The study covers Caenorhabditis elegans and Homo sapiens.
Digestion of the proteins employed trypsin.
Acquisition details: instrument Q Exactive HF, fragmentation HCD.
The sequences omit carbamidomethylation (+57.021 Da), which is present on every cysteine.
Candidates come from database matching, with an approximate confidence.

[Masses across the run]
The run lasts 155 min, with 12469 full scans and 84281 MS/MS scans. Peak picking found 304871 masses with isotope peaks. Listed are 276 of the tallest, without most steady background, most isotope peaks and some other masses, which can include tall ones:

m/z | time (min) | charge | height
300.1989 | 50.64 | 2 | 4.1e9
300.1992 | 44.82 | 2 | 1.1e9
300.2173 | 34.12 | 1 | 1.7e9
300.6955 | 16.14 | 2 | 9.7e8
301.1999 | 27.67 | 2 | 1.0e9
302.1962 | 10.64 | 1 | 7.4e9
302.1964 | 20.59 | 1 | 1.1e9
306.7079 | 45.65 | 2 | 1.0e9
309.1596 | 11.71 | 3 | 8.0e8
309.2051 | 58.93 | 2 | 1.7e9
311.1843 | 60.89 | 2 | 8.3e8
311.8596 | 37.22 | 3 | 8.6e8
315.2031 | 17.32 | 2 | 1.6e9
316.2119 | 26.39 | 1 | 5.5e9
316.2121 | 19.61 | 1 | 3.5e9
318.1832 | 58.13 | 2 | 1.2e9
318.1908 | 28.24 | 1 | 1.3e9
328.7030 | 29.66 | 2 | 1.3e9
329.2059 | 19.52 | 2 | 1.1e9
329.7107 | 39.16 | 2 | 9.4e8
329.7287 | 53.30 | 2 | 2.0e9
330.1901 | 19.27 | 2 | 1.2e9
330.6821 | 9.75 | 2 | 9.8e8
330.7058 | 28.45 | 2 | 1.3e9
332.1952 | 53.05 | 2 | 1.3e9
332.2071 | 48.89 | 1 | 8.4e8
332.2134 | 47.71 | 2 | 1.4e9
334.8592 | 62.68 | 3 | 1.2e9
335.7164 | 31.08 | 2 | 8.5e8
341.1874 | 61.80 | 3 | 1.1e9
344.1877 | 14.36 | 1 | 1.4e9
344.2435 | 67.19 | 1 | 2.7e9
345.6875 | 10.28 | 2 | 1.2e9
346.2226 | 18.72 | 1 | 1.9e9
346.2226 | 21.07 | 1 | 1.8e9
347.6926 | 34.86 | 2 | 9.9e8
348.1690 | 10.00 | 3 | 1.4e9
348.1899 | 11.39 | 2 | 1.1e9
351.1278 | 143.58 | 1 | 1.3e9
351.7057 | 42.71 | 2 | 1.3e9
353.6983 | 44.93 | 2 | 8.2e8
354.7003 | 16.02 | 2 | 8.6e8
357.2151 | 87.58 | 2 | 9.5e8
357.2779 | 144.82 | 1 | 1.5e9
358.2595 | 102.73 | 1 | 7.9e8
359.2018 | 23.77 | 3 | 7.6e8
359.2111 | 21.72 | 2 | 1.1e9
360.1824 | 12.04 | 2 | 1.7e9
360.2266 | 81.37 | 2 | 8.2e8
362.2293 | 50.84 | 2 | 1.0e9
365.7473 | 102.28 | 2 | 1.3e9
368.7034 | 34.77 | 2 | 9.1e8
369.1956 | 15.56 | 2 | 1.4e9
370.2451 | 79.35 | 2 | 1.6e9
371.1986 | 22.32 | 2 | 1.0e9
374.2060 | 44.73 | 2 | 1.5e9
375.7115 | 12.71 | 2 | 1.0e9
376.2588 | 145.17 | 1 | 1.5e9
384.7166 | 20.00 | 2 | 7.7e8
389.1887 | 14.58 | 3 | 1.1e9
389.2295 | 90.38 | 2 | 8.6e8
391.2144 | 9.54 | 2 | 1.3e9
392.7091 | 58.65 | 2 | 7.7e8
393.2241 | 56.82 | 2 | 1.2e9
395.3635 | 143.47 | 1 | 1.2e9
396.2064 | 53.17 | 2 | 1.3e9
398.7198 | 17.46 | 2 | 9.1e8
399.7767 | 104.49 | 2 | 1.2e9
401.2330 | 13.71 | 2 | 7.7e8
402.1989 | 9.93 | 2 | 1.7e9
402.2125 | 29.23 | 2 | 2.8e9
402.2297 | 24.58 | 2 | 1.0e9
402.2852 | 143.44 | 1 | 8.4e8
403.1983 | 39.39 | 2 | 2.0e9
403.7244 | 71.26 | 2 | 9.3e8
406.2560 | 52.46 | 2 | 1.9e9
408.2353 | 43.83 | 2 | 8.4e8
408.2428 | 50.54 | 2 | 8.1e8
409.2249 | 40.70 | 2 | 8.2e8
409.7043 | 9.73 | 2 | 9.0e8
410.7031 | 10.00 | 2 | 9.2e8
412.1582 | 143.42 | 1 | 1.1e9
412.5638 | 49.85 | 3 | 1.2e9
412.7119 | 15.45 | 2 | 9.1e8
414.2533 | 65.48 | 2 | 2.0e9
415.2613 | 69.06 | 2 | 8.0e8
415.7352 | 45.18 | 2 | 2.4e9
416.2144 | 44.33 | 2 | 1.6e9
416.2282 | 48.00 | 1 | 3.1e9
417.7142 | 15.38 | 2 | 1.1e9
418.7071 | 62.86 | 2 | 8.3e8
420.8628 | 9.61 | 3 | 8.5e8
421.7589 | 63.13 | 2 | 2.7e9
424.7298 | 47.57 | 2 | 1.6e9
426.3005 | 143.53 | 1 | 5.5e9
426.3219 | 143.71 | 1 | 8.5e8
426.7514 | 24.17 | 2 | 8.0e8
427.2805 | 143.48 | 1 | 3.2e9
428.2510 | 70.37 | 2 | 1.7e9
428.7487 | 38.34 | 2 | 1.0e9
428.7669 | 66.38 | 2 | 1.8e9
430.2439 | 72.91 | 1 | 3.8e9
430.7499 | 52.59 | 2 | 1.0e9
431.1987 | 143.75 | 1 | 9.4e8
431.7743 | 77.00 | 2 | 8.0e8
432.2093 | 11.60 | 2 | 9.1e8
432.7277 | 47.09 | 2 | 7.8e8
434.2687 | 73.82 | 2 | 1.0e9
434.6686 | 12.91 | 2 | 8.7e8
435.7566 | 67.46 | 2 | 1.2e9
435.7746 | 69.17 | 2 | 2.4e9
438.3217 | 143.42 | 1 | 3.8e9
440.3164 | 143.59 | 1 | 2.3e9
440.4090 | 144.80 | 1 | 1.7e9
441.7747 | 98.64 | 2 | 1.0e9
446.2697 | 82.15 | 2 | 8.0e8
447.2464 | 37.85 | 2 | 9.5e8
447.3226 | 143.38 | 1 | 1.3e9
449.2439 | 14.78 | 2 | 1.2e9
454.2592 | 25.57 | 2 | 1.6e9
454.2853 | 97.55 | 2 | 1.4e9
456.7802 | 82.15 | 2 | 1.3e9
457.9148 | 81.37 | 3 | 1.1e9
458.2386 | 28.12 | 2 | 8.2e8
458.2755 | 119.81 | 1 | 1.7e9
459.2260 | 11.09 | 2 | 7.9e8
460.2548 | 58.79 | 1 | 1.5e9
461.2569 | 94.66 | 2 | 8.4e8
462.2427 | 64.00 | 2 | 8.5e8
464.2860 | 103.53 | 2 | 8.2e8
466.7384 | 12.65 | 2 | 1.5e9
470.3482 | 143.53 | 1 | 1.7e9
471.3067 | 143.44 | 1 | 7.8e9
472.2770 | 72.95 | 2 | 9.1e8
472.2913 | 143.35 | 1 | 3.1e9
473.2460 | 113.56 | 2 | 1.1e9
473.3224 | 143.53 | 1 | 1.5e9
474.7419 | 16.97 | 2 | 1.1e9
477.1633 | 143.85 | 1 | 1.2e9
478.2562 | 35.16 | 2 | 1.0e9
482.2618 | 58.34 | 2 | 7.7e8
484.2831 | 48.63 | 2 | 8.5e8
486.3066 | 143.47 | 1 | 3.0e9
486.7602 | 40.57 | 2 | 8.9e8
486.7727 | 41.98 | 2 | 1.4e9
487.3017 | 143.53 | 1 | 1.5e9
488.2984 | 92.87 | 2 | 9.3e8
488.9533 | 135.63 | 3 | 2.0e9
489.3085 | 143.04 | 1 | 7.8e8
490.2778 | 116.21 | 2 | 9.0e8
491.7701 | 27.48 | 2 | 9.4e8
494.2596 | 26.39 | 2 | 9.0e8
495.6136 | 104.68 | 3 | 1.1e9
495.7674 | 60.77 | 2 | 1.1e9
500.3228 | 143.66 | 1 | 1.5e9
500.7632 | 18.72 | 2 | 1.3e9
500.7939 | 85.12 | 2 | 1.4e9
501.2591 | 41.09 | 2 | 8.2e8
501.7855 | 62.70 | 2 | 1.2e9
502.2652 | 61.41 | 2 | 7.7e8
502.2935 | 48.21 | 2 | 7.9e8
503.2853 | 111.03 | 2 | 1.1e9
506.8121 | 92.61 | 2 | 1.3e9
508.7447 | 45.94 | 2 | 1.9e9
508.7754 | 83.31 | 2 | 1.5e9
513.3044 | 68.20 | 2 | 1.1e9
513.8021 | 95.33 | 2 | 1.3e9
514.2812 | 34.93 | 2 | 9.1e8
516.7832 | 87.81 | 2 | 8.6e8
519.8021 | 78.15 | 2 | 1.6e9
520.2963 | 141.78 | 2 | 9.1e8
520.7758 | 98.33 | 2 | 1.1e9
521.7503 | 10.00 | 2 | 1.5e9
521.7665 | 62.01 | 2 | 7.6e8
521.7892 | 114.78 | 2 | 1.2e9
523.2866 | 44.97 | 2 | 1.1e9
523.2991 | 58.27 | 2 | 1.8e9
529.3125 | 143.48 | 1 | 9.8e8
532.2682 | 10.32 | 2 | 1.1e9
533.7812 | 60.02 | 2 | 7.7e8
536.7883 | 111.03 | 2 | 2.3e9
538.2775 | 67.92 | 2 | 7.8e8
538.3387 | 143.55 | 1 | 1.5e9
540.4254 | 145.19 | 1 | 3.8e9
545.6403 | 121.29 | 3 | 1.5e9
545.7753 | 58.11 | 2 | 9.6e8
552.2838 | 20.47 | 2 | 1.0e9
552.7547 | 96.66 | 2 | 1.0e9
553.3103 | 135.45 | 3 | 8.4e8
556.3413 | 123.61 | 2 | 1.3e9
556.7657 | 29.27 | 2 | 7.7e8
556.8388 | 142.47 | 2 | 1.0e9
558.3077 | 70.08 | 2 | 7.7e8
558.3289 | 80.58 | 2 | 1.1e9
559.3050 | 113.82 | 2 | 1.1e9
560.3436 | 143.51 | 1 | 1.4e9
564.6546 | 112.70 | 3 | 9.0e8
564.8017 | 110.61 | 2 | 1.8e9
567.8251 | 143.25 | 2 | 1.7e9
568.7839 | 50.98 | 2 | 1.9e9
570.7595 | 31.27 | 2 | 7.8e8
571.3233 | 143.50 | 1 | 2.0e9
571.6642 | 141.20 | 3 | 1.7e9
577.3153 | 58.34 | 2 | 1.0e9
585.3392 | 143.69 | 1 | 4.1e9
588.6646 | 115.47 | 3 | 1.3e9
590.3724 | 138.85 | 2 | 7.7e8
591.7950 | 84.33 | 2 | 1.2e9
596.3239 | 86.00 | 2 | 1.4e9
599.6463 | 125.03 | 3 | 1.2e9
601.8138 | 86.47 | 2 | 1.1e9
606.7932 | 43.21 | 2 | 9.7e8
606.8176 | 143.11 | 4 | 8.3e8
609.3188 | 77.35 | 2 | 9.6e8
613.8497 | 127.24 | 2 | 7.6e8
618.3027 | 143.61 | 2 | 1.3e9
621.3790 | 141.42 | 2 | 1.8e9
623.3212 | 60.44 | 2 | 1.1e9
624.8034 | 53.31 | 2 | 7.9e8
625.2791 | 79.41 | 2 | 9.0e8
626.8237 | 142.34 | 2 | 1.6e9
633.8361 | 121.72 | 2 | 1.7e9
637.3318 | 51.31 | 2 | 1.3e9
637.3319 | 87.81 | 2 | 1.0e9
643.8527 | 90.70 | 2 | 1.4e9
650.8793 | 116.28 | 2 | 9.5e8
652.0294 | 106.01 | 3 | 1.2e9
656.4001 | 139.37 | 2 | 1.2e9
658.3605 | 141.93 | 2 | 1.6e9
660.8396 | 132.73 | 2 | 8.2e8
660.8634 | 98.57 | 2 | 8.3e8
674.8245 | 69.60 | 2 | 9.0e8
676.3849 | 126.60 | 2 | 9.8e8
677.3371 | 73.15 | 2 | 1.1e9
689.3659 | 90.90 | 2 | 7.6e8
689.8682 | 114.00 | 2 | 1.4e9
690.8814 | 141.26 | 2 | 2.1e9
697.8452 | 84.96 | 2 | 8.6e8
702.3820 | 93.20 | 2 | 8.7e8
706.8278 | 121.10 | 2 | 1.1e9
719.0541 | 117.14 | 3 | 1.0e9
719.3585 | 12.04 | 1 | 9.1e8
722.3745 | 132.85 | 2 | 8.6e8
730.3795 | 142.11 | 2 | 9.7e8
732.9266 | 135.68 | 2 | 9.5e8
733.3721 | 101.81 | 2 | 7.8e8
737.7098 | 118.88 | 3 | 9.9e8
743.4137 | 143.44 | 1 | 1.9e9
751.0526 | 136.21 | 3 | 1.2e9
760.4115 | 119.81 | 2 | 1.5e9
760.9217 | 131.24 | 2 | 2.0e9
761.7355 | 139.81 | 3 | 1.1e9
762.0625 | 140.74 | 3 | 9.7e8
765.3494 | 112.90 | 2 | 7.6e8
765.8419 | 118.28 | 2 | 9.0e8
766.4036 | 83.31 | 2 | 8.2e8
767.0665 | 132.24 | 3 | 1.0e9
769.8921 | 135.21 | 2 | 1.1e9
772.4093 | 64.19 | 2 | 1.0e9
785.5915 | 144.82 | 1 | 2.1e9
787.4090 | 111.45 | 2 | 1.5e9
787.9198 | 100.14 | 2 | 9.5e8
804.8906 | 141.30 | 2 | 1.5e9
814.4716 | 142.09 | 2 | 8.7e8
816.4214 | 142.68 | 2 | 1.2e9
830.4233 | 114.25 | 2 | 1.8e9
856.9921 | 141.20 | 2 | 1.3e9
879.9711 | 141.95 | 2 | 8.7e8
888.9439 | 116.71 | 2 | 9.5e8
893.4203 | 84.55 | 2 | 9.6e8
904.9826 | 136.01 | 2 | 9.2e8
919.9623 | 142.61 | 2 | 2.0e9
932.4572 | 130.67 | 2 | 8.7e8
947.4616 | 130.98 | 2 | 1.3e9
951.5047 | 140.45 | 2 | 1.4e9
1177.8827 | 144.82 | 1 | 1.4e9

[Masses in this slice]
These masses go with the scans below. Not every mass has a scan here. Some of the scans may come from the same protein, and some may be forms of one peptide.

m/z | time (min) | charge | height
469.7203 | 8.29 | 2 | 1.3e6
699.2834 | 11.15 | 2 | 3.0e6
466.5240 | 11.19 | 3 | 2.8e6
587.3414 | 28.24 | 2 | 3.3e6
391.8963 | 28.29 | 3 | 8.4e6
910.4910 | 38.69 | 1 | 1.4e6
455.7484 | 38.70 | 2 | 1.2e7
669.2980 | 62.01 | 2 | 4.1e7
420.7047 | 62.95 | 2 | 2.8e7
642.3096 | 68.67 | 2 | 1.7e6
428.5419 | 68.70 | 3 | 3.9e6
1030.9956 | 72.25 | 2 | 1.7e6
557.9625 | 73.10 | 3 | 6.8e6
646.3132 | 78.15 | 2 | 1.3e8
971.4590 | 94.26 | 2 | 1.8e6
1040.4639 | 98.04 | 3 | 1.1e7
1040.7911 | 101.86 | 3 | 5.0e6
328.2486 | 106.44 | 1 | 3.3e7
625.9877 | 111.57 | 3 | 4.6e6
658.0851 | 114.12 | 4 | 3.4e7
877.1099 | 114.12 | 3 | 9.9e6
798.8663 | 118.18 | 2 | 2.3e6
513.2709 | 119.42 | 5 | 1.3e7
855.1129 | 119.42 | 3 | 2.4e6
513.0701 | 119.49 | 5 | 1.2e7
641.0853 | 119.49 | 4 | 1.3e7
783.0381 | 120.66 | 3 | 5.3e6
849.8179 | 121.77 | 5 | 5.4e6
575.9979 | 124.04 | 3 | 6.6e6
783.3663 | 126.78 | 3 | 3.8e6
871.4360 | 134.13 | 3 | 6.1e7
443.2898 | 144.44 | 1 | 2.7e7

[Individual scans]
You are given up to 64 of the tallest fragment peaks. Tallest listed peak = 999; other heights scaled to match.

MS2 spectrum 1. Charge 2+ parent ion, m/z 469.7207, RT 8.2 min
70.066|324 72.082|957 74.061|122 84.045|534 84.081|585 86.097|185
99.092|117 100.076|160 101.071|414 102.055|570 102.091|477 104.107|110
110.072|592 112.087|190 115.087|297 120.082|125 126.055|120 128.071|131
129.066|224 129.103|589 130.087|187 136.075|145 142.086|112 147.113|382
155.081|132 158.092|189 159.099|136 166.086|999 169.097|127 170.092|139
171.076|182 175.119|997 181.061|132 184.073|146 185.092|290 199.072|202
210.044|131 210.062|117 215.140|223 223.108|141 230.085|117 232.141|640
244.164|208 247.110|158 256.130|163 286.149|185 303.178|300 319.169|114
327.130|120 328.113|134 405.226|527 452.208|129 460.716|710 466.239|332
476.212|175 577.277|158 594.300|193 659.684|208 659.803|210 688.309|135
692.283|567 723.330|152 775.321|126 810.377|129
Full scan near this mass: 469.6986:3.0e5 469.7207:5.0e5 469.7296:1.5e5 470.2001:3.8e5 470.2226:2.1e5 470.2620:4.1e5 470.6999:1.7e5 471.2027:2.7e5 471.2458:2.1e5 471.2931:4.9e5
Proposed sequence: QSEQYQR (confidence 0.99)
Protein: Pre-mRNA-splicing factor CWC22 homolog (let-858, Q17336)
Annotated peaks:
immonium E-H2O	84.045
a1	101.071
immonium E	102.055
immonium R-NH3	112.087
immonium Y	136.075
y1-NH3	158.092
y1	175.119
b2-NH3	199.072
y2-NH3	286.149
y2	303.178
b3-H2O	327.130
b3-NH3	328.113
prec-H2O++	460.716
y3	466.239
y4-NH3	577.277
y4	594.300
y6	810.377

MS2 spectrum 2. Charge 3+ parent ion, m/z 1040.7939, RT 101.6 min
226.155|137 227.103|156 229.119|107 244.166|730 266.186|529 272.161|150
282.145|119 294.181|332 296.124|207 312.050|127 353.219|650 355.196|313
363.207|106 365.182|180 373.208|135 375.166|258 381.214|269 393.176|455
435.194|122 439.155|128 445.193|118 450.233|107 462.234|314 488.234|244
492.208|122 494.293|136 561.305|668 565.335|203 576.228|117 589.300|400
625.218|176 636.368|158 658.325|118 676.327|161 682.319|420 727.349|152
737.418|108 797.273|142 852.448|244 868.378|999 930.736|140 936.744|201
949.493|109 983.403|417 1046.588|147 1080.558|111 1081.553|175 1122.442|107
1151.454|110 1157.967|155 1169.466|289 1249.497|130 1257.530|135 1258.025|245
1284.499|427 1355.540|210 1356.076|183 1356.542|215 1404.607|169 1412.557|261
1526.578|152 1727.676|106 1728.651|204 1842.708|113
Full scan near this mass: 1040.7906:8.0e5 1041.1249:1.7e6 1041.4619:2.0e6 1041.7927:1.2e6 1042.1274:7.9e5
Proposed sequence: EPSPPVSLAATDLDSNNGADEGN[Deamidated]GEGHDEPK (confidence 0.98)
Protein: ANK_REP_REGION domain-containing protein (CELE_R31.2, Q22015)
Annotated peaks:
y2-H2O	226.155
b2	227.103
int(DL)	229.119
y2	244.166
int(SLA)	272.161
int(PSP)	282.145
int(PPV)	294.181
b3-H2O	296.124
y3-H2O	355.196
y3	373.208
int(SPPV)	381.214
b4-H2O	393.176
int(EGHD)	439.155
int(TDLD)	445.193
y4	488.234
y9++	492.208
int(PPVSLA)	565.335
y11-H2O++	576.228
b6-H2O	589.300
b7-H2O	676.327
y6	682.319
y8	868.378
b10	949.493
y9	983.403
y11-H2O	1151.454
y11	1169.466
y25++	1257.530
y25++ 13C	1258.025
y12	1284.499
y13	1355.540
y13 13C	1356.542
y14	1412.557
y15	1526.578
y17	1727.676
y18	1842.708

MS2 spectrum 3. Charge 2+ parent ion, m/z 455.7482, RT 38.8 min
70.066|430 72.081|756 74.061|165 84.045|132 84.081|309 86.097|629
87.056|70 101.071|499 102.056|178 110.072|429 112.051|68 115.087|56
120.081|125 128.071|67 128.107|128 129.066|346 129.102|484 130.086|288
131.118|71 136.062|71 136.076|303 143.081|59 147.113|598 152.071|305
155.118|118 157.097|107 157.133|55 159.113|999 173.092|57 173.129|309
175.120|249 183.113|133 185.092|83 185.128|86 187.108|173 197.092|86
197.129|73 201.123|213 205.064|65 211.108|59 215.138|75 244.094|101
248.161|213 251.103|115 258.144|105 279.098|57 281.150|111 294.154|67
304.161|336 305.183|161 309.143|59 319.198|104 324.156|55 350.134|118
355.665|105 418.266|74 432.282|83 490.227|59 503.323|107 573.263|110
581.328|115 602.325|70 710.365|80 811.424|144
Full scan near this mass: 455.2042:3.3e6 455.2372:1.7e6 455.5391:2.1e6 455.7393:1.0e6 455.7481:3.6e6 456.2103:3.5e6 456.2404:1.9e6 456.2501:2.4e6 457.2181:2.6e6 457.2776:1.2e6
Proposed sequence: VTEYLGTK (confidence 0.99)
Protein: TPR_REGION domain-containing protein (rmd-2, Q8MQB5)
Annotated peaks:
immonium V	72.081
immonium T	74.061
immonium E-H2O	84.045
immonium K-NH3	84.081
immonium L/I	86.097
immonium E	102.056
y1-H2O	129.102
y1-NH3	130.086
immonium Y	136.076
y1	147.113
a2	173.129
b2-H2O	183.113
b2	201.123
y2	248.161
y3	305.183
y4	418.266
y5	581.328
y6	710.365
y7	811.424

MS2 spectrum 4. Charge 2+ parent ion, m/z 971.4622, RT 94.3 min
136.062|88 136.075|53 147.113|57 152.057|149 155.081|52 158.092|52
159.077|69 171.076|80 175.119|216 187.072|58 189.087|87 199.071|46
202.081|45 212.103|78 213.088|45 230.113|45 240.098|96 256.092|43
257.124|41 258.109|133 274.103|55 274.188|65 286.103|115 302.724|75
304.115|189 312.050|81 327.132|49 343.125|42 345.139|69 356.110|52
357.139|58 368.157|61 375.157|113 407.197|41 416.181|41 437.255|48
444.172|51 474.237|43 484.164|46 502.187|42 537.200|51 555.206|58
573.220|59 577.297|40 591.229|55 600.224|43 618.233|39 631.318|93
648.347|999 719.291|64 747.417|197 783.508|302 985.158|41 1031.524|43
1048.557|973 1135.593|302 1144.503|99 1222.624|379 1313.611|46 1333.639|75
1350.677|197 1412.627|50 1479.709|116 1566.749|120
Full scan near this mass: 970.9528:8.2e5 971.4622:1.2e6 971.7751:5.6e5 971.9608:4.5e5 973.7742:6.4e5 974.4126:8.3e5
Proposed sequence: TSDASEQSSPGFVPNYVR isolated at M+1 (confidence 0.90)
Protein: ANK_REP_REGION domain-containing protein (CELE_R31.2, Q22015)
Annotated peaks:
immonium Y	136.075
int(PG)	155.081
y1-NH3	158.092
int(AS)	159.077
b2-H2O	171.076
y1	175.119
int(DA)	187.072
b2	189.087
int(PN)	212.103
int(EQ-CO)	230.113
int(EQ-H2O)	240.098
int(SDA-H2O)	256.092
int(EQ)	258.109
int(SDA)	274.103
y2	274.188
b3-H2O	286.103
b3	304.115
int(SEQ-H2O)	327.132
int(SEQ)	345.139
b4-H2O	357.139
b4	375.157
int(ASEQ)	416.181
y3	437.255
b5-H2O	444.172
int(VPNY)	474.237
b6-H2O	573.220
b6	591.229
y5-NH3	631.318
y5	648.347
b7	719.291
y6	747.417
y9-NH3	1031.524
y9	1048.557
y10	1135.593
y11	1222.624
y12-NH3	1333.639
y12	1350.677
y13	1479.709
y14	1566.749

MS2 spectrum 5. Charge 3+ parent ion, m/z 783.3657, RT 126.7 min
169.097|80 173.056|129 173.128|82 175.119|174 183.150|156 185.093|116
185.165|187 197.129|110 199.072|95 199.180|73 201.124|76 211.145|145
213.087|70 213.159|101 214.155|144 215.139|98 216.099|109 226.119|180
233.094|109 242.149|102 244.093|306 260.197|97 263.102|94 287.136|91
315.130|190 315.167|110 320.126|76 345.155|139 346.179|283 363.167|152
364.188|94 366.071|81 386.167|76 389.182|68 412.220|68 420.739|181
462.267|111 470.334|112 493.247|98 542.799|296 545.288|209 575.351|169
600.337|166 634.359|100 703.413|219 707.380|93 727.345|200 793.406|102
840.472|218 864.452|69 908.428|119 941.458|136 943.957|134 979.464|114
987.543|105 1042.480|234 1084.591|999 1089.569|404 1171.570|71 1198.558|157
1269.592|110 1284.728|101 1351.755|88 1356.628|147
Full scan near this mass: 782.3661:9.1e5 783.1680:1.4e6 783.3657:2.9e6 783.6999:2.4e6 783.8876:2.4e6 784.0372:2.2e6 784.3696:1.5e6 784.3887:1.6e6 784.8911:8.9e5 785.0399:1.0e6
Proposed sequence: FN[Deamidated]GAAADDGDESLPFHQLTSVR (confidence 0.98)
Protein: Protein-tyrosine sulfotransferase A (tpst-1, O77081)
Annotated peaks:
y1	175.119
int(N[Deamidated]GA)	244.093
b2	263.102
int(N[Deamidated]GAA)	315.130
b3	320.126
y7-NH3++	412.220
y7++	420.739
y4	462.267
y9++	542.799
y5	575.351
y6	703.413
y12++	707.380
y14++	793.406
y7	840.472
y16++	908.428
y17++	943.957
y18++	979.464
y8	987.543
y9	1084.591
y11	1284.728

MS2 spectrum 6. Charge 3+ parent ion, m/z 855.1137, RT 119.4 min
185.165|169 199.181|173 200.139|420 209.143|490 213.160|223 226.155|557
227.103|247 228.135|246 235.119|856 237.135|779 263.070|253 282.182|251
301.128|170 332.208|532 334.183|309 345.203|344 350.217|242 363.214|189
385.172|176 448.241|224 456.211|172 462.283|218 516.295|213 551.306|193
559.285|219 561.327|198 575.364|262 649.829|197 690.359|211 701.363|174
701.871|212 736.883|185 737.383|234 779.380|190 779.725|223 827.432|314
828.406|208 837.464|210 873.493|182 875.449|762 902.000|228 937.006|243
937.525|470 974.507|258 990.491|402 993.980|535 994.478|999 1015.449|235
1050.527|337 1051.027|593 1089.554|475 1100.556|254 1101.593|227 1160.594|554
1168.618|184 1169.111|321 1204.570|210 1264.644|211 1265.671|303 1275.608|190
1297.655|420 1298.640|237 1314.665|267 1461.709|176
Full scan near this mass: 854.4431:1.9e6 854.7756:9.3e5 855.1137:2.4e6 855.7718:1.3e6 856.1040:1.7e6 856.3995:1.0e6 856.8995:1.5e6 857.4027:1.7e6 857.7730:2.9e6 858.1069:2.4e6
Proposed sequence: KPHVLPSAEAAYHAVYHELDSVK isolated at M+2 (confidence 0.99)
Protein: DUF1176 domain-containing protein (CELE_K08C9.2, Q9XUT6)
Annotated peaks:
b2	226.155
b3-H2O	345.203
int(HVL)	350.217
b3	363.214
int(PSAE)	385.172
y4	448.241
int(PSAEA)	456.211
b4	462.283
b11++	551.306
y5	561.327
b5	575.364
y6	690.359
b13++	701.363
b13++ 13C	701.871
b14++	736.883
b14++ 13C	737.383
y7	827.432
y8	990.491
y18++	993.980
y18++ 13C	994.478
y19++	1050.527
y19++ 13C	1051.027
y9	1089.554
b11	1101.593
y10	1160.594
y11	1297.655

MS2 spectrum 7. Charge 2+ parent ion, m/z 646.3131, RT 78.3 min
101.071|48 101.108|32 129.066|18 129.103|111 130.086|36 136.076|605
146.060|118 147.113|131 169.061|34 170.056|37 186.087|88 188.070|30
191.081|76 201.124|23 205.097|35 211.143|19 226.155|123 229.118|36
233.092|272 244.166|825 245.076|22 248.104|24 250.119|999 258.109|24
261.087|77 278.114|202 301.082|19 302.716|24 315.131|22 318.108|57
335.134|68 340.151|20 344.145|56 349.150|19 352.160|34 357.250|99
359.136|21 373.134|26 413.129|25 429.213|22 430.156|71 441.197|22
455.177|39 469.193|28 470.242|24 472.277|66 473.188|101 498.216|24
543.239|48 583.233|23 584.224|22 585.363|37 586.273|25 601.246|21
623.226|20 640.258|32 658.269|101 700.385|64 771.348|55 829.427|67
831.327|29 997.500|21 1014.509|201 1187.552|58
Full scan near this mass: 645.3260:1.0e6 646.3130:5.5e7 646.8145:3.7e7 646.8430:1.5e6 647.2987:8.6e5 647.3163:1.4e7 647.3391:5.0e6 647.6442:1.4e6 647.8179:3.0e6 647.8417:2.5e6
Proposed sequence: NYGQEDIDIPK (confidence 0.99)
Protein: ANK_REP_REGION domain-containing protein (CELE_R31.2, Q22015)
Annotated peaks:
immonium Q	101.071
immonium K	101.108
y1-H2O	129.103
y1-NH3	130.086
immonium Y	136.076
y1	147.113
int(GQ)	186.087
int(DI-CO)	201.124
int(IP)	211.143
y2-H2O	226.155
int(DI)	229.118
y2	244.166
int(ED)	245.076
a2	250.119
int(QE)	258.109
b2-NH3	261.087
b2	278.114
int(GQE)	315.131
b3-NH3	318.108
b3	335.134
int(DID)	344.145
int(YGQ)	349.150
y3	357.250
int(QED)	373.134
int(GQED)	430.156
y8-H2O++	470.242
y4	472.277
int(EDID)	473.188
y5	585.363
y6	700.385
y7	829.427
y9	1014.509

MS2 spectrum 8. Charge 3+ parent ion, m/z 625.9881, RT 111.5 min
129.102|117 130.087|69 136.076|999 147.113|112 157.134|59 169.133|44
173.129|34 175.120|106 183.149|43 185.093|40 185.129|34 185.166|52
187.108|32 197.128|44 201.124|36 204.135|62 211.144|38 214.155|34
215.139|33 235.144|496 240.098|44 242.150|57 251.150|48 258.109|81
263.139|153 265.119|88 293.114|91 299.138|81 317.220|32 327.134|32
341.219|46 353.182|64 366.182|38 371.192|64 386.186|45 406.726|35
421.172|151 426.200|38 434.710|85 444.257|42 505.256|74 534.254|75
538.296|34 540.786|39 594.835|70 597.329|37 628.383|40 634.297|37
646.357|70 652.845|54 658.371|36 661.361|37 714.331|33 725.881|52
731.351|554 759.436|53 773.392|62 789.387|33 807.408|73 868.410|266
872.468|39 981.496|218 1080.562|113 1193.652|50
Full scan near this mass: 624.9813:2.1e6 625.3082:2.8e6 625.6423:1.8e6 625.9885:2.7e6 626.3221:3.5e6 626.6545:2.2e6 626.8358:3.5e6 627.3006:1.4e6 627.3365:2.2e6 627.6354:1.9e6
Proposed sequence: VYYEQLVLHPEAQMR (confidence 0.99)
Protein: Protein-tyrosine sulfotransferase A (tpst-1, O77081)
Annotated peaks:
immonium Y	136.076
y1	175.120
int(QL-CO)	214.155
a2	235.144
int(EQ-H2O)	240.098
int(QL)	242.150
int(LH)	251.150
int(EQ)	258.109
b2	263.139
int(YE-CO)	265.119
int(YE)	293.114
int(YY-CO)	299.138
int(YY)	327.134
int(QLV)	341.219
int(EQL-H2O)	353.182
y6++	366.182
int(EQL)	371.192
int(YEQ)	421.172
b3	426.200
y7++	434.710
y4	505.256
int(YEQL)	534.254
y9++	540.786
y10++	597.329
y5	634.297
y11-NH3++	652.845
y11++	661.361
y6-NH3	714.331
y12++	725.881
y6	731.351
y13++	807.408
y7	868.410
y8	981.496
y9	1080.562
y10	1193.652

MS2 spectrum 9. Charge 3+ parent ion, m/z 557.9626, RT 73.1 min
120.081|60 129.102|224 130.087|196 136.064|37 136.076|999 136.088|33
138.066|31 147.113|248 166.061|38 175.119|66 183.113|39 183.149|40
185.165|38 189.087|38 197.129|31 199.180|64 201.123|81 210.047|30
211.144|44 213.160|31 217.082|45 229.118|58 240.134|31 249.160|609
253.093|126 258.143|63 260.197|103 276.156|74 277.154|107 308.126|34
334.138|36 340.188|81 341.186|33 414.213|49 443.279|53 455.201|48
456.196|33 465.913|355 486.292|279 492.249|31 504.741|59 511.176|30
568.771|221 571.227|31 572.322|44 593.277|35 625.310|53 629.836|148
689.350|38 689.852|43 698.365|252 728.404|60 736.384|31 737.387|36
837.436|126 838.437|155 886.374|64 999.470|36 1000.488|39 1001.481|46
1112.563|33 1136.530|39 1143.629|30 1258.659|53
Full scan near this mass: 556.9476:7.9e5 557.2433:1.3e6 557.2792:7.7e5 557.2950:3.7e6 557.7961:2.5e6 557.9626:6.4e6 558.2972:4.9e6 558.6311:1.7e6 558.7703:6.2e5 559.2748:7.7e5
Proposed sequence: YIHDEEERLVQLK (confidence 0.99)
Protein: Prolyl 4-hydroxylase subunit alpha-1 (dpy-18, Q10576)
Annotated peaks:
y1-H2O	129.102
y1-NH3	130.087
immonium Y	136.076
y1	147.113
int(LV-CO)	185.165
int(LV)	213.160
a2	249.160
int(HD)	253.093
y2	260.197
b2	277.154
b3	414.213
y7++	443.279
y11+++	465.913
int(HDEE)	511.176
y9++	572.322
b9++	593.277
y10++	629.836
y11-H2O++	689.350
y11-NH3++	689.852
y11++	698.365
y9	1143.629
y10	1258.659

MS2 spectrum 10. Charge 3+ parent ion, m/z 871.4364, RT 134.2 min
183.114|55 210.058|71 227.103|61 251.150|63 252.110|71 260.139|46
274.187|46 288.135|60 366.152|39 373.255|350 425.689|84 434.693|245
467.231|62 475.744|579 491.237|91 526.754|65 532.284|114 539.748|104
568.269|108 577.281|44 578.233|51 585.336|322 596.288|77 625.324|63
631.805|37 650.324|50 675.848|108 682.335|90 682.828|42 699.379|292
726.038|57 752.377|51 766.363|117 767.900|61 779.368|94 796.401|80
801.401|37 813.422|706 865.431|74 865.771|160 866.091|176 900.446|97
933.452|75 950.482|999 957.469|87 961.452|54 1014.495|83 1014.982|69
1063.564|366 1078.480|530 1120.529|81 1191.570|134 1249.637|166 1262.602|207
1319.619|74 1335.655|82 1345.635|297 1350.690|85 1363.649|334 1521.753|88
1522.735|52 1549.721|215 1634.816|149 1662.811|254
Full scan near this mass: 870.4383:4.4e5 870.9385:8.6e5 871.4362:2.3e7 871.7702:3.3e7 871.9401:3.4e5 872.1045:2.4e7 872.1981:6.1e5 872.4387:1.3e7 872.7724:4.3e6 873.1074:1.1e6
Proposed sequence: [Gln->pyro-Glu]-QVPEGREPSDLATWIHNNPDVVR (confidence 0.99)
Protein: ANK_REP_REGION domain-containing protein (CELE_R31.2, Q22015)
Annotated peaks:
a2	183.114
int(PE)	227.103
int(IH)	251.150
int(HN)	252.110
int(TW-CO)	260.139
y2	274.187
int(TW)	288.135
int(HNN)	366.152
y3	373.255
y8-NH3++	467.231
y8++	475.744
y9++	532.284
b10++	539.748
y5	585.336
b11++	596.288
y10++	625.324
b12++	631.805
b6	650.324
y11++	675.848
b13++	682.335
y6	699.379
b14-H2O++	766.363
y13++	767.900
b7	779.368
y7-NH3	796.401
y21+++	801.401
y7	813.422
prec-H2O+++	865.431
prec-H2O+++ 13C	865.771
b16++	900.446
y8-NH3	933.452
y8	950.482
b17++	957.469
b18++	1014.495
y9	1063.564
b10	1078.480
b20++	1120.529
b11	1191.570
y10	1249.637
b12	1262.602
a13	1335.655
b13-H2O	1345.635
y11	1350.690
b13	1363.649
b14	1549.721
a15	1634.816
b15	1662.811

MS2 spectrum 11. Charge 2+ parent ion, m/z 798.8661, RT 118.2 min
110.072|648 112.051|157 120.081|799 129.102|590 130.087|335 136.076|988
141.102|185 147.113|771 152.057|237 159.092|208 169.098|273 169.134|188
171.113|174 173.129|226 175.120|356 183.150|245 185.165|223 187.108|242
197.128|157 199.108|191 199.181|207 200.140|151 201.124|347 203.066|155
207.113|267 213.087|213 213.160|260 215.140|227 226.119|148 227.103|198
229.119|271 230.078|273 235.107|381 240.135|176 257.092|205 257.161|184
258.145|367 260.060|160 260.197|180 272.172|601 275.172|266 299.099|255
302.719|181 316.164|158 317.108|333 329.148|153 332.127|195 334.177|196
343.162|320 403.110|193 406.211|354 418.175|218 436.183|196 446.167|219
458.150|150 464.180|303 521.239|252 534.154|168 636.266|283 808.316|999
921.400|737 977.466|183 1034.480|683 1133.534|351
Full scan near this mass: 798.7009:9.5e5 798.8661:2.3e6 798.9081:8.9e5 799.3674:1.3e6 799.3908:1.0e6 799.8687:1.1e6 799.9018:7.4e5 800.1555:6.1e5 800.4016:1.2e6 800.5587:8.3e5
Proposed sequence: GGDSFVLLGDDDMQK (confidence 0.99)
Protein: AbLIM_anchor domain-containing protein (C30F12.5, H2KZ48)
Annotated peaks:
immonium F	120.081
y1-H2O	129.102
y1-NH3	130.087
y1	147.113
b3	230.078
y2-H2O	257.161
y2-NH3	258.145
y2	275.172
b4-H2O	299.099
int(SFV-H2O)	316.164
b4	317.108
int(SFV)	334.177
int(GDDD)	403.110
y3	406.211
a5	436.183
b5-H2O	446.167
b5	464.180
y4	521.239
y5	636.266
y7	808.316
y8	921.400
y9	1034.480

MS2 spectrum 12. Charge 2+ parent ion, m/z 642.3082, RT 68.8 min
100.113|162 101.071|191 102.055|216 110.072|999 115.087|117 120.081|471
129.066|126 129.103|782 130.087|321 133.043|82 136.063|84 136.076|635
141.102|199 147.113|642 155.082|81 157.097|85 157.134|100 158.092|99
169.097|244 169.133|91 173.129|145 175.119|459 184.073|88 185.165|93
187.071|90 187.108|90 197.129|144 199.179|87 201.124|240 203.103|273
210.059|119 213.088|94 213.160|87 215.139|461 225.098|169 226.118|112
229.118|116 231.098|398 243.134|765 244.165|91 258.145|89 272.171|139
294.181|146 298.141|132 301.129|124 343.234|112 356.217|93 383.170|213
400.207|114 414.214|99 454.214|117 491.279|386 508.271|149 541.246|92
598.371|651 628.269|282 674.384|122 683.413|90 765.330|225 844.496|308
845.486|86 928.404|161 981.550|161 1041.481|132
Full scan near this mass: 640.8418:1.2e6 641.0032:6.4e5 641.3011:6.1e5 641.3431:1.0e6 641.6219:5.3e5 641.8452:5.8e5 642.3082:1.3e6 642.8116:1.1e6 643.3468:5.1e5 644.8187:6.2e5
Proposed sequence: LELYHSSCFK (confidence 0.99)
Protein: DUF19 domain-containing protein (CELE_F54F7.3, Q20790)
Annotated peaks:
immonium E	102.055
immonium H	110.072
immonium F	120.081
y1-H2O	129.103
y1-NH3	130.087
immonium C(cam)	133.043
immonium Y	136.076
y1	147.113
a2	215.139
int(HS)	225.098
b2	243.134
y2	294.181
int(YH)	301.129
b3	356.217
y6++	383.170
int(LYH)	414.214
y3	454.214
y4	541.246
y5	628.269
y6	765.330
y7	928.404
y8	1041.481

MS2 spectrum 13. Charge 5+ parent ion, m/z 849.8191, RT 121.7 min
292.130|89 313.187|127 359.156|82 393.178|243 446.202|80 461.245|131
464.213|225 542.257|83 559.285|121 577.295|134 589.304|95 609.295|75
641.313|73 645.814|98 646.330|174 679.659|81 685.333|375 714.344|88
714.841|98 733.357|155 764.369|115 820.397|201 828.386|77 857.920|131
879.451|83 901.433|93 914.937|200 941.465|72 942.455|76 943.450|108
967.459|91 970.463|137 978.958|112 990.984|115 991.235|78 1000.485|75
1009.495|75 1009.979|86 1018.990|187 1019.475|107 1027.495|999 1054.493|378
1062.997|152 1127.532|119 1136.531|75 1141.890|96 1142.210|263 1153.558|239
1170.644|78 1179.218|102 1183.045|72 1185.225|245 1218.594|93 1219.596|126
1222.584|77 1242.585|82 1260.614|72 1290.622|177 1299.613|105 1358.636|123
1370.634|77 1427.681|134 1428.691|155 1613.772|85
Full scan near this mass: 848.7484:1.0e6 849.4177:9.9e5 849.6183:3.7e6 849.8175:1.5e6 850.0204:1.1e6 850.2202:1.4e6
Proposed sequence: unidentified

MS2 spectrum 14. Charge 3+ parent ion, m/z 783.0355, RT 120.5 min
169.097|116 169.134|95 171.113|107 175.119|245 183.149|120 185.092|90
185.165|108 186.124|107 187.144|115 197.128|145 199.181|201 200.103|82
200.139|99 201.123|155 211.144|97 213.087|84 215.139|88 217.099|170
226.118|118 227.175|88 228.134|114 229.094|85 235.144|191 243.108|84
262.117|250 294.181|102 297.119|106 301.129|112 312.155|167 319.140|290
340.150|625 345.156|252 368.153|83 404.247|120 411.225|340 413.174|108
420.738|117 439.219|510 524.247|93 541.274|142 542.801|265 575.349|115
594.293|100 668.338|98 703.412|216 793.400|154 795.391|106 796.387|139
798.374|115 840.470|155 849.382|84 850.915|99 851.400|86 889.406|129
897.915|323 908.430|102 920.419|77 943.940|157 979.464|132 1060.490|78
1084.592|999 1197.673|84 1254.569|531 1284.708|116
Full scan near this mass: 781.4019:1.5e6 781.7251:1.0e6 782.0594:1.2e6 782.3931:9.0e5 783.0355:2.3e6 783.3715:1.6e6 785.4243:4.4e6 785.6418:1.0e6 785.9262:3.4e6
Relative to scan 5, the neutral mass is about 0.99 Da lighter. The peaks in common include scan 5's y7++, y9, y9++, y11, y14++, y16++, y17++ and y18++. Moved by the same mass: scan 5's b2 to 262.117, b3 to 319.140.
Proposed sequence: FNGAAADDGDESLPFHQLTSVR (confidence 0.99)
Protein: Protein-tyrosine sulfotransferase A (tpst-1, O77081)
Annotated peaks:
y1	175.119
int(GAA)	200.103
int(NGA)	243.108
b2	262.117
b3-H2O	301.129
b3	319.140
y7++	420.738
y9++	542.801
y5	575.349
y6	703.412
y14++	793.400
y7	840.470
y15++	850.915
y16++	908.430
y17++	943.940
y18++	979.464
y9	1084.592
y10	1197.673
y11	1284.708

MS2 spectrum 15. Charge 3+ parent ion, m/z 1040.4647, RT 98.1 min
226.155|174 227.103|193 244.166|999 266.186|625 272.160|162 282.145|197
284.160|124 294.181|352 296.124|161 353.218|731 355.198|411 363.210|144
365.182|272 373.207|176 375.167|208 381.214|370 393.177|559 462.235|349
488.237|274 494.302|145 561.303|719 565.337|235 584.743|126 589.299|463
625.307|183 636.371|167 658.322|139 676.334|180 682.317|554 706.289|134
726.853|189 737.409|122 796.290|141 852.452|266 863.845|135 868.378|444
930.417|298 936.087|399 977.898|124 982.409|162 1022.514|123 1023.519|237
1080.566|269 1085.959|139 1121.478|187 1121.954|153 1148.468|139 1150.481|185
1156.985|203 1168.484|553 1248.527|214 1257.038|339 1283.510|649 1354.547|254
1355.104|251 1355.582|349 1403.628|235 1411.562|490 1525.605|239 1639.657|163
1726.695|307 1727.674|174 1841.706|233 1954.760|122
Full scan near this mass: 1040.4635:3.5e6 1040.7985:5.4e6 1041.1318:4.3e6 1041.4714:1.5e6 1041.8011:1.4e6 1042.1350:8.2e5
Against scan 2, the neutral mass is about 0.99 Da lighter. Shared peaks include scan 2's b2, y2, y3, y4, y6 and y8. Moved by the same mass: that scan's y9 to 982.409, y11 to 1168.484, y12 to 1283.510, y13 to 1354.547, y14 to 1411.562.
Proposed sequence: EPSPPVSLAATDLDSNNGADEGNGEGHDEPK (confidence 0.99)
Protein: ANK_REP_REGION domain-containing protein (CELE_R31.2, Q22015)
Annotated peaks:
y2-H2O	226.155
b2	227.103
y2	244.166
int(SLA)	272.160
int(PSP)	282.145
int(PVS)	284.160
int(PPV)	294.181
b3-H2O	296.124
y3-H2O	355.198
y3	373.207
int(SPPV)	381.214
b4-H2O	393.177
y4	488.237
int(PPVSLA)	565.337
y11++	584.743
b6-H2O	589.299
b7-H2O	676.334
y6	682.317
y14++	706.289
y17++	863.845
y8	868.378
y28+++	936.087
y19++	977.898
y9	982.409
y21++	1085.959
y22++	1121.478
y23-NH3++	1148.468
y11-H2O	1150.481
y23++	1156.985
y11	1168.484
y25-NH3++	1248.527
y25++	1257.038
y12	1283.510
y13	1354.547
y27++	1355.104
y28++	1403.628
y14	1411.562
y15	1525.605
y16	1639.657
y17	1726.695
y18	1841.706

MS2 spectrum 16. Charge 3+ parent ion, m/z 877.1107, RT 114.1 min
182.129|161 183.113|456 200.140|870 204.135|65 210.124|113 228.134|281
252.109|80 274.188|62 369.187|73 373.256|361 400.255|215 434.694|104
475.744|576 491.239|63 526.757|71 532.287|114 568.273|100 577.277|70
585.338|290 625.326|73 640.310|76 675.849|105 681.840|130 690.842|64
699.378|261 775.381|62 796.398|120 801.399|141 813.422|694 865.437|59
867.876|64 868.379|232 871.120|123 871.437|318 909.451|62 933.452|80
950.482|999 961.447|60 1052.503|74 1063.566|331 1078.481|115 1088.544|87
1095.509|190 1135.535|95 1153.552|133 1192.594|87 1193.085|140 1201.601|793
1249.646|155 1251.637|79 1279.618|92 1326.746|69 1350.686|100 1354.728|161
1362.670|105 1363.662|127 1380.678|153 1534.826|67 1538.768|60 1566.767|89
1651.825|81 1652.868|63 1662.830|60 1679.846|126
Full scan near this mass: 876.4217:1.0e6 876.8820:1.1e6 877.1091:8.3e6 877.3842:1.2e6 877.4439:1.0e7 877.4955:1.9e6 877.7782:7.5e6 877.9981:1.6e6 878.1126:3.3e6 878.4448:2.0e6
Compared with scan 10, this peptide measures about 17.02 Da heavier. Recurring here: scan 10's y8++, y9, y9++, y10, y10++, y11, y11++ and y21+++. Shifted by that mass, divided by the ion's charge: scan 10's b7 to 796.398, b10 to 1095.509, b12 to 1279.618, b13 to 1380.678, b13++ to 690.842.
Proposed sequence: QVPEGREPSDLATWIHNNPDVVR (confidence 0.99)
Protein: ANK_REP_REGION domain-containing protein (CELE_R31.2, Q22015)
Annotated peaks:
a2	200.140
b2-H2O	210.124
b2	228.134
int(HN)	252.109
y2	274.188
y3	373.256
y8++	475.744
y9++	532.287
y5	585.338
y10++	625.326
y11++	675.849
b13-H2O++	681.840
b13++	690.842
y6	699.378
b7	796.398
y21+++	801.399
y7	813.422
prec-NH3+++	871.437
y8-NH3	933.452
y8	950.482
y9	1063.566
b10-NH3	1078.481
y19++	1088.544
b10	1095.509
y21-H2O++	1192.594
y21-NH3++	1193.085
y21++	1201.601
y10	1249.646
a12	1251.637
b12	1279.618
y11	1350.686
b13-H2O	1362.670
b13-NH3	1363.662
b13	1380.678
y13	1534.826
a14	1538.768
b14	1566.767
b15	1679.846

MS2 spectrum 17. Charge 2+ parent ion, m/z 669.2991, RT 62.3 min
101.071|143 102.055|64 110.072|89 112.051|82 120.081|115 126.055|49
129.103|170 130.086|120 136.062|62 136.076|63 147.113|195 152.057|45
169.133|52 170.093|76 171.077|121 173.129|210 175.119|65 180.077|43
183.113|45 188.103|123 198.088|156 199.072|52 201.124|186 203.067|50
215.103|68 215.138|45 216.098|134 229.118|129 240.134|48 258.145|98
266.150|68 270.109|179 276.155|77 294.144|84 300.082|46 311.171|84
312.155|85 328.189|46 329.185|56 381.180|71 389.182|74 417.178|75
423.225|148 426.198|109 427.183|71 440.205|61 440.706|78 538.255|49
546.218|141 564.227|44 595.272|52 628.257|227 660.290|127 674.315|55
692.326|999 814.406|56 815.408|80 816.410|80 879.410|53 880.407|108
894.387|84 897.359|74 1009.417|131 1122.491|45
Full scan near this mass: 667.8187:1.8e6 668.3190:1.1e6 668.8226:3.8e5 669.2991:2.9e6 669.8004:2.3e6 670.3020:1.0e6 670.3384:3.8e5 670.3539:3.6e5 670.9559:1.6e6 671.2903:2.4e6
Proposed sequence: QSLDSDPGDFEK (confidence 0.99)
Protein: ANK_REP_REGION domain-containing protein (CELE_R31.2, Q22015)
Annotated peaks:
a1	101.071
immonium E	102.055
immonium F	120.081
y1-H2O	129.103
y1-NH3	130.086
y1	147.113
int(SL-CO)	173.129
int(SL-H2O)	183.113
a2	188.103
b2-H2O	198.088
b2-NH3	199.072
int(SL)	201.124
int(DS)	203.067
b2	216.098
int(LD)	229.118
y2-H2O	258.145
int(DPG)	270.109
y2	276.155
b3-H2O	311.171
b3-NH3	312.155
b3	329.185
int(PGDF)	417.178
y3	423.225
b4-H2O	426.198
b4-NH3	427.183
y4	538.255
int(PGDFE)	546.218
y5	595.272
b6-H2O	628.257
prec-H2O++	660.290
y6-H2O	674.315
y6	692.326
y8	894.387
b9-H2O	897.359
y9	1009.417
y10	1122.491

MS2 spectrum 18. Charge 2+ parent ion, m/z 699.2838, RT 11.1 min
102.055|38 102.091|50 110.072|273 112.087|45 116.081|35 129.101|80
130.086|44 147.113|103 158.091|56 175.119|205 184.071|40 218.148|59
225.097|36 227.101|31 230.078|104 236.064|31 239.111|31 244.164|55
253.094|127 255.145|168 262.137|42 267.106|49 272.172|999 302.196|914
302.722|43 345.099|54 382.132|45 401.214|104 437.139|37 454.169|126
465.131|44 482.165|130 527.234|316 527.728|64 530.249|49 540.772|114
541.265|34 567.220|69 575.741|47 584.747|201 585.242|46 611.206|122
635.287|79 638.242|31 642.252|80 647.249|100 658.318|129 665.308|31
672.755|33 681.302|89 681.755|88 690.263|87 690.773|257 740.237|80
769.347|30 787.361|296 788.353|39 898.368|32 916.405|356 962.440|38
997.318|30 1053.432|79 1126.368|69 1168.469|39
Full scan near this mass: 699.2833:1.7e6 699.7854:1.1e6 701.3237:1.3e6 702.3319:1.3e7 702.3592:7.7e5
Proposed sequence: NDDHEEQEEPR (confidence 0.99)
Protein: ANK_REP_REGION domain-containing protein (CELE_R31.2, Q22015)
Annotated peaks:
immonium E	102.055
immonium H	110.072
immonium R-NH3	112.087
y1-NH3	158.091
y1	175.119
int(DH-CO)	225.097
int(EP)	227.101
b2	230.078
int(DH)	253.094
y2-NH3	255.145
y2	272.172
b3	345.099
y3	401.214
a4	454.169
b4-NH3	465.131
b4	482.165
y8++	527.234
y4	530.249
y9-H2O++	575.741
y9++	584.747
b5	611.206
y10++	642.252
y5	658.318
prec-NH3++	690.773
b6	740.237
y6-H2O	769.347
y6	787.361
y7	916.405
y9	1168.469

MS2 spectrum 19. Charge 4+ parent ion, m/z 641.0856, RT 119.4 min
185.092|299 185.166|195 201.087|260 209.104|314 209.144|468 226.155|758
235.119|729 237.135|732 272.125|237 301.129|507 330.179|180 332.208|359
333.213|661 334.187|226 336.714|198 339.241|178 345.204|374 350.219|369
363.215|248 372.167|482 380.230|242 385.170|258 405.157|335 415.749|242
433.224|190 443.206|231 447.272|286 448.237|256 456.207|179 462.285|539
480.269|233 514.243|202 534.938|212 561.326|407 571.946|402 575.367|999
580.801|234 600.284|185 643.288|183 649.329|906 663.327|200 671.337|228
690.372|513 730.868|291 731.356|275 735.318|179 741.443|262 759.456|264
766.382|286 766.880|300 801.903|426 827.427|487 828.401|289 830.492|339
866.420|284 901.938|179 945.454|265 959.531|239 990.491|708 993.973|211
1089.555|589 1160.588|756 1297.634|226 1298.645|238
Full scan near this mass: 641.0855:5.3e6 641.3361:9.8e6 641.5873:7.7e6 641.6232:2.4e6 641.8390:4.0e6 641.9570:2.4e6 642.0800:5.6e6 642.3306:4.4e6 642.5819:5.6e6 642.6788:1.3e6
Proposed sequence: KPHVLPSAEAAYHAVYHELDSVK (confidence 0.99)
Protein: DUF1176 domain-containing protein (CELE_K08C9.2, Q9XUT6)
Annotated peaks:
int(PS)	185.092
int(AE)	201.087
int(HA)	209.104
b2	226.155
int(PH)	235.119
int(HV)	237.135
int(AEA)	272.125
int(YH)	301.129
y3	333.213
int(PHV)	334.187
b6++	336.714
b3-H2O	345.204
int(HVL)	350.219
b3	363.215
int(AYH)	372.167
b7++	380.230
int(PSAE)	385.170
b8++	415.749
y11+++	433.224
int(AAYH)	443.206
int(PHVL)	447.272
y4	448.237
int(PSAEA)	456.207
b4	462.285
b9++	480.269
y14+++	534.938
y5	561.326
b5	575.367
y10++	580.801
y11++	649.329
y6	690.372
y12++	730.868
b7-H2O	741.443
b7	759.456
y13++	766.382
y13++ 13C	766.880
y14++	801.903
y7	827.427
b8	830.492
y15++	866.420
y16++	901.938
y17++	945.454
b9	959.531
y8	990.491
y18++	993.973
y9	1089.555
y10	1160.588

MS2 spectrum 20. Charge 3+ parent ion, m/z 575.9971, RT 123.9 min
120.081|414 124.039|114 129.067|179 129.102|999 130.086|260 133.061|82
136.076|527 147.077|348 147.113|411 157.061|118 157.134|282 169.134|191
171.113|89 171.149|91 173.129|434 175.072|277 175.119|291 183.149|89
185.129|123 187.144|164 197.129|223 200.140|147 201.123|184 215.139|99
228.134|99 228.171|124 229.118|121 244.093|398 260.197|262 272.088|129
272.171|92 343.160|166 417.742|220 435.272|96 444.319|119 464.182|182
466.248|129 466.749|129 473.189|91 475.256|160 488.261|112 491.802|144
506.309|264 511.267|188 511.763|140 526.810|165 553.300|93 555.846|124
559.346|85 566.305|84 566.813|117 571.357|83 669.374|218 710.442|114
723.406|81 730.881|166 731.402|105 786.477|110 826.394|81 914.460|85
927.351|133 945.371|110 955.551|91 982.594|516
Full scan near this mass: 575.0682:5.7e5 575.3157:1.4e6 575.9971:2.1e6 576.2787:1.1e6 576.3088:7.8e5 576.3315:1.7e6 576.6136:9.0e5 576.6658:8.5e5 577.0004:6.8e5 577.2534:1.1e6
Proposed sequence: SSDQVVKPVNLDALIK (confidence 0.99)
Protein: Protein-tyrosine sulfotransferase A (tpst-1, O77081)
Annotated peaks:
y1-H2O	129.102
y1-NH3	130.086
a2	147.077
y1	147.113
b2-H2O	157.061
b2	175.072
y3++	187.144
y2	260.197
b3-H2O	272.088
int(DQV)	343.160
y4	444.319
y9++	491.802
y10++	555.846
y5	559.346
y7	786.477
y9	982.594

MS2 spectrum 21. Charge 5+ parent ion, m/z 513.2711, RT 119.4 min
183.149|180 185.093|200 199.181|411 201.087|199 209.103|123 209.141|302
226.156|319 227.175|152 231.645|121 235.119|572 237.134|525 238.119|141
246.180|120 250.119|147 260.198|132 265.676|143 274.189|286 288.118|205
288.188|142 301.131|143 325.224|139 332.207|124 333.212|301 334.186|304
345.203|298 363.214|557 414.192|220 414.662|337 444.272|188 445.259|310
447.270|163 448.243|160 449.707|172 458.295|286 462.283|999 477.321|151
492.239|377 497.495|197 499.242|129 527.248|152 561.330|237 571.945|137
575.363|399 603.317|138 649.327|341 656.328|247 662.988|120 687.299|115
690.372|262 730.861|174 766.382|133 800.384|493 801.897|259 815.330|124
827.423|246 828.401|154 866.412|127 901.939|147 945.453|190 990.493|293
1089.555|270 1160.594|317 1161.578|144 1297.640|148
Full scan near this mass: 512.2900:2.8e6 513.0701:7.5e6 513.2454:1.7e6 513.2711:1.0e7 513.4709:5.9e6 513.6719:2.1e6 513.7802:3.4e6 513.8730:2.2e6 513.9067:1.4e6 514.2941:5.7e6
Proposed sequence: KPHVLPSAEAAYHAVYHELDSVK isolated at M+1 (confidence 0.99)
Protein: DUF1176 domain-containing protein (CELE_K08C9.2, Q9XUT6)
Annotated peaks:
int(PS)	185.093
int(AE)	201.087
int(HA)	209.103
int(HV-CO)	209.141
b2	226.156
b4++	231.645
int(PH)	235.119
int(HV)	237.134
y2	246.180
int(SAE)	288.118
b5++	288.188
int(YH)	301.131
y3	333.212
int(PHV)	334.186
b3-H2O	345.203
b3	363.214
b4-H2O	444.272
b4-NH3	445.259
int(PHVL)	447.270
y4	448.243
b4	462.283
int(PSAEAA)	527.248
y5	561.330
b5	575.363
y11++	649.327
y18+++	662.988
y6	690.372
y12++	730.861
y13++	766.382
y14++	801.897
y7	827.423
y15++	866.412
y16++	901.939
y17++	945.453
y8	990.493
y9	1089.555
y10	1160.594
y11	1297.640

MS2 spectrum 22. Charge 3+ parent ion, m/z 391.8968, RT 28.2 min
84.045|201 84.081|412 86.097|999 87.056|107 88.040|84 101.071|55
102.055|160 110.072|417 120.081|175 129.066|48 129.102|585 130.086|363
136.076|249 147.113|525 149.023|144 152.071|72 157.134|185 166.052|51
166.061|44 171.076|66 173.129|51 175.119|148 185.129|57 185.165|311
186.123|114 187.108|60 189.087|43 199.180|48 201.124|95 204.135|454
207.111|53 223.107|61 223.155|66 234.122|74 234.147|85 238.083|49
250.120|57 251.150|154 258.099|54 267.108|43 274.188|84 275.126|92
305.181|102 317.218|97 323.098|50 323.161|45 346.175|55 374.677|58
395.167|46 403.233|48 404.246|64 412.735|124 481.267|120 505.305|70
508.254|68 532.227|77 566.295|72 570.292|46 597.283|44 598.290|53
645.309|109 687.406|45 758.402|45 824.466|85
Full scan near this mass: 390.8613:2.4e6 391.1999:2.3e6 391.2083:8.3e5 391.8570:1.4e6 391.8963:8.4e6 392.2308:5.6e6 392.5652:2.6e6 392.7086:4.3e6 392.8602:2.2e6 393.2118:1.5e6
Proposed sequence: VLHHEQLIGK (confidence 0.99)
Protein: Protein-tyrosine sulfotransferase A (tpst-1, O77081)
Annotated peaks:
immonium E-H2O	84.045
immonium K-NH3	84.081
immonium L/I	86.097
immonium Q	101.071
immonium E	102.055
immonium H	110.072
y1-H2O	129.102
y1-NH3	130.086
y1	147.113
a2	185.165
y2-H2O	186.123
y2-NH3	187.108
y2	204.135
int(LH-CO)	223.155
int(LH)	251.150
int(HE)	267.108
int(HH)	275.126
y3	317.218
int(HEQ)	395.167
y7++	412.735
y8++	481.267
int(HEQL)	508.254
int(HHEQ)	532.227
y6	687.406
y7	824.466

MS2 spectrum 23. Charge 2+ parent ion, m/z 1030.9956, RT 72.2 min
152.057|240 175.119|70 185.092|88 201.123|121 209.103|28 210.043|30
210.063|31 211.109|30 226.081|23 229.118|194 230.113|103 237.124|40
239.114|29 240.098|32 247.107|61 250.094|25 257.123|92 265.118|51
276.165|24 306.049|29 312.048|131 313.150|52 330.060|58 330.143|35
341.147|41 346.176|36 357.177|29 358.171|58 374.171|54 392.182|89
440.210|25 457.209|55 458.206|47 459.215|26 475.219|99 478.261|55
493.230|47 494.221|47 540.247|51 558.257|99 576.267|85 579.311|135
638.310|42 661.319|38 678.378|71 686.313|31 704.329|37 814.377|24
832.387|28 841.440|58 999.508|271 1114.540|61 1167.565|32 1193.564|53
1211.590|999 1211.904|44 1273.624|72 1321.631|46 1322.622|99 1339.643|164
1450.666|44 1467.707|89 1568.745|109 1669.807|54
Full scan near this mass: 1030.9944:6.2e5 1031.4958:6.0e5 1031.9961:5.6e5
Proposed sequence: EVYTTQQPDGTYVTTTTR (confidence 0.99)
Protein: MARVEL domain-containing protein (CELE_K04G2.9, Q21228)
Annotated peaks:
y1	175.119
a2	201.123
b2-H2O	211.109
b2	229.118
int(TQ)	230.113
int(YT-CO)	237.124
int(YT-H2O)	247.107
int(QQ)	257.123
int(YT)	265.118
y2	276.165
int(QPD)	341.147
int(TQQ)	358.171
b3-H2O	374.171
b3	392.182
b4-H2O	475.219
y4	478.261
b4	493.230
int(YTTQ)	494.221
b5-H2O	576.267
y5	579.311
y12-H2O++	661.319
y6	678.378
b6-H2O	704.329
b7-H2O	832.387
y7	841.440
y9	999.508
y10	1114.540
y11-H2O	1193.564
y11	1211.590
y12-H2O	1321.631
y12-NH3	1322.622
y12	1339.643
y13-NH3	1450.666
y13	1467.707
y14	1568.745
y15	1669.807

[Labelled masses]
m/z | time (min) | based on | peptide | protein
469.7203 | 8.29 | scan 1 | QSEQYQR | let-858
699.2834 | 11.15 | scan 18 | NDDHEEQEEPR | ANK_REP_REGION domain-containing protein (Q22015)
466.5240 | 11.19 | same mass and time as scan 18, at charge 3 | NDDHEEQEEPR | ANK_REP_REGION domain-containing protein (Q22015)
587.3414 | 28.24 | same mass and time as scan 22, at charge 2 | VLHHEQLIGK | tpst-1
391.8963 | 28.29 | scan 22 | VLHHEQLIGK | tpst-1
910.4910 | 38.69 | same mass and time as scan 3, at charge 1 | VTEYLGTK | rmd-2
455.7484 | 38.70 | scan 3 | VTEYLGTK | rmd-2
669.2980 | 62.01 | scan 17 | QSLDSDPGDFEK | ANK_REP_REGION domain-containing protein (Q22015)
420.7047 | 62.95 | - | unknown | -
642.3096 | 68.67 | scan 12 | LELYHSSCFK | DUF19 domain-containing protein (Q20790)
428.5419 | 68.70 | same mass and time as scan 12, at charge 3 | LELYHSSCFK | DUF19 domain-containing protein (Q20790)
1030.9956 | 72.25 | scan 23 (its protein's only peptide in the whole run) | EVYTTQQPDGTYVTTTTR | MARVEL domain-containing protein (Q21228) (rests on one peptide)
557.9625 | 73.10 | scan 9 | YIHDEEERLVQLK | dpy-18
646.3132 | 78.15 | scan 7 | NYGQEDIDIPK | ANK_REP_REGION domain-containing protein (Q22015)
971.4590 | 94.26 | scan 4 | TSDASEQSSPGFVPNYVR isolated at M+1 | ANK_REP_REGION domain-containing protein (Q22015)
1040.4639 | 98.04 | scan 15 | EPSPPVSLAATDLDSNNGADEGNGEGHDEPK | ANK_REP_REGION domain-containing protein (Q22015)
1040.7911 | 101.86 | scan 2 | EPSPPVSLAATDLDSNNGADEGN[Deamidated]GEGHDEPK | ANK_REP_REGION domain-containing protein (Q22015)
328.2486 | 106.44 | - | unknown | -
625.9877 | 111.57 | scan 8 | VYYEQLVLHPEAQMR | tpst-1
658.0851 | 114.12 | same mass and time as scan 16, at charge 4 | QVPEGREPSDLATWIHNNPDVVR | ANK_REP_REGION domain-containing protein (Q22015)
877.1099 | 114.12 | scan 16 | QVPEGREPSDLATWIHNNPDVVR | ANK_REP_REGION domain-containing protein (Q22015)
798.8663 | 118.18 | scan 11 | GGDSFVLLGDDDMQK | C30F12.5
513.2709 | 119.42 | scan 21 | KPHVLPSAEAAYHAVYHELDSVK isolated at M+1 | DUF1176 domain-containing protein (Q9XUT6)
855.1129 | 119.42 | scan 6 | KPHVLPSAEAAYHAVYHELDSVK isolated at M+2 | DUF1176 domain-containing protein (Q9XUT6)
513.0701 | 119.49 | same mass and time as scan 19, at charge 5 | KPHVLPSAEAAYHAVYHELDSVK | DUF1176 domain-containing protein (Q9XUT6)
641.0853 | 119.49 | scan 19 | KPHVLPSAEAAYHAVYHELDSVK | DUF1176 domain-containing protein (Q9XUT6)
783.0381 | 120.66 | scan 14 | FNGAAADDGDESLPFHQLTSVR | tpst-1
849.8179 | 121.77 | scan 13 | unknown | -
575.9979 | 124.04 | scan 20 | SSDQVVKPVNLDALIK | tpst-1
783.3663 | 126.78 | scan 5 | FN[Deamidated]GAAADDGDESLPFHQLTSVR | tpst-1
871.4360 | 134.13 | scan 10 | [Gln->pyro-Glu]-QVPEGREPSDLATWIHNNPDVVR | ANK_REP_REGION domain-containing protein (Q22015)
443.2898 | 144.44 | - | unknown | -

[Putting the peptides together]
- Scans 2, 4, 7, 10, 15, 16, 17 and 18: 6 peptides of ANK_REP_REGION domain-containing protein (CELE_R31.2, Q22015). These scans cover residues 115-132, 289-310, 324-354, 362-373 and 443-465 of its 489 residues.
- Scans 5, 8, 14, 20 and 22: 4 peptides of Protein-tyrosine sulfotransferase A (tpst-1, O77081). These scans cover residues 39-60, 237-251, 265-274 and 284-299 of its 380 residues.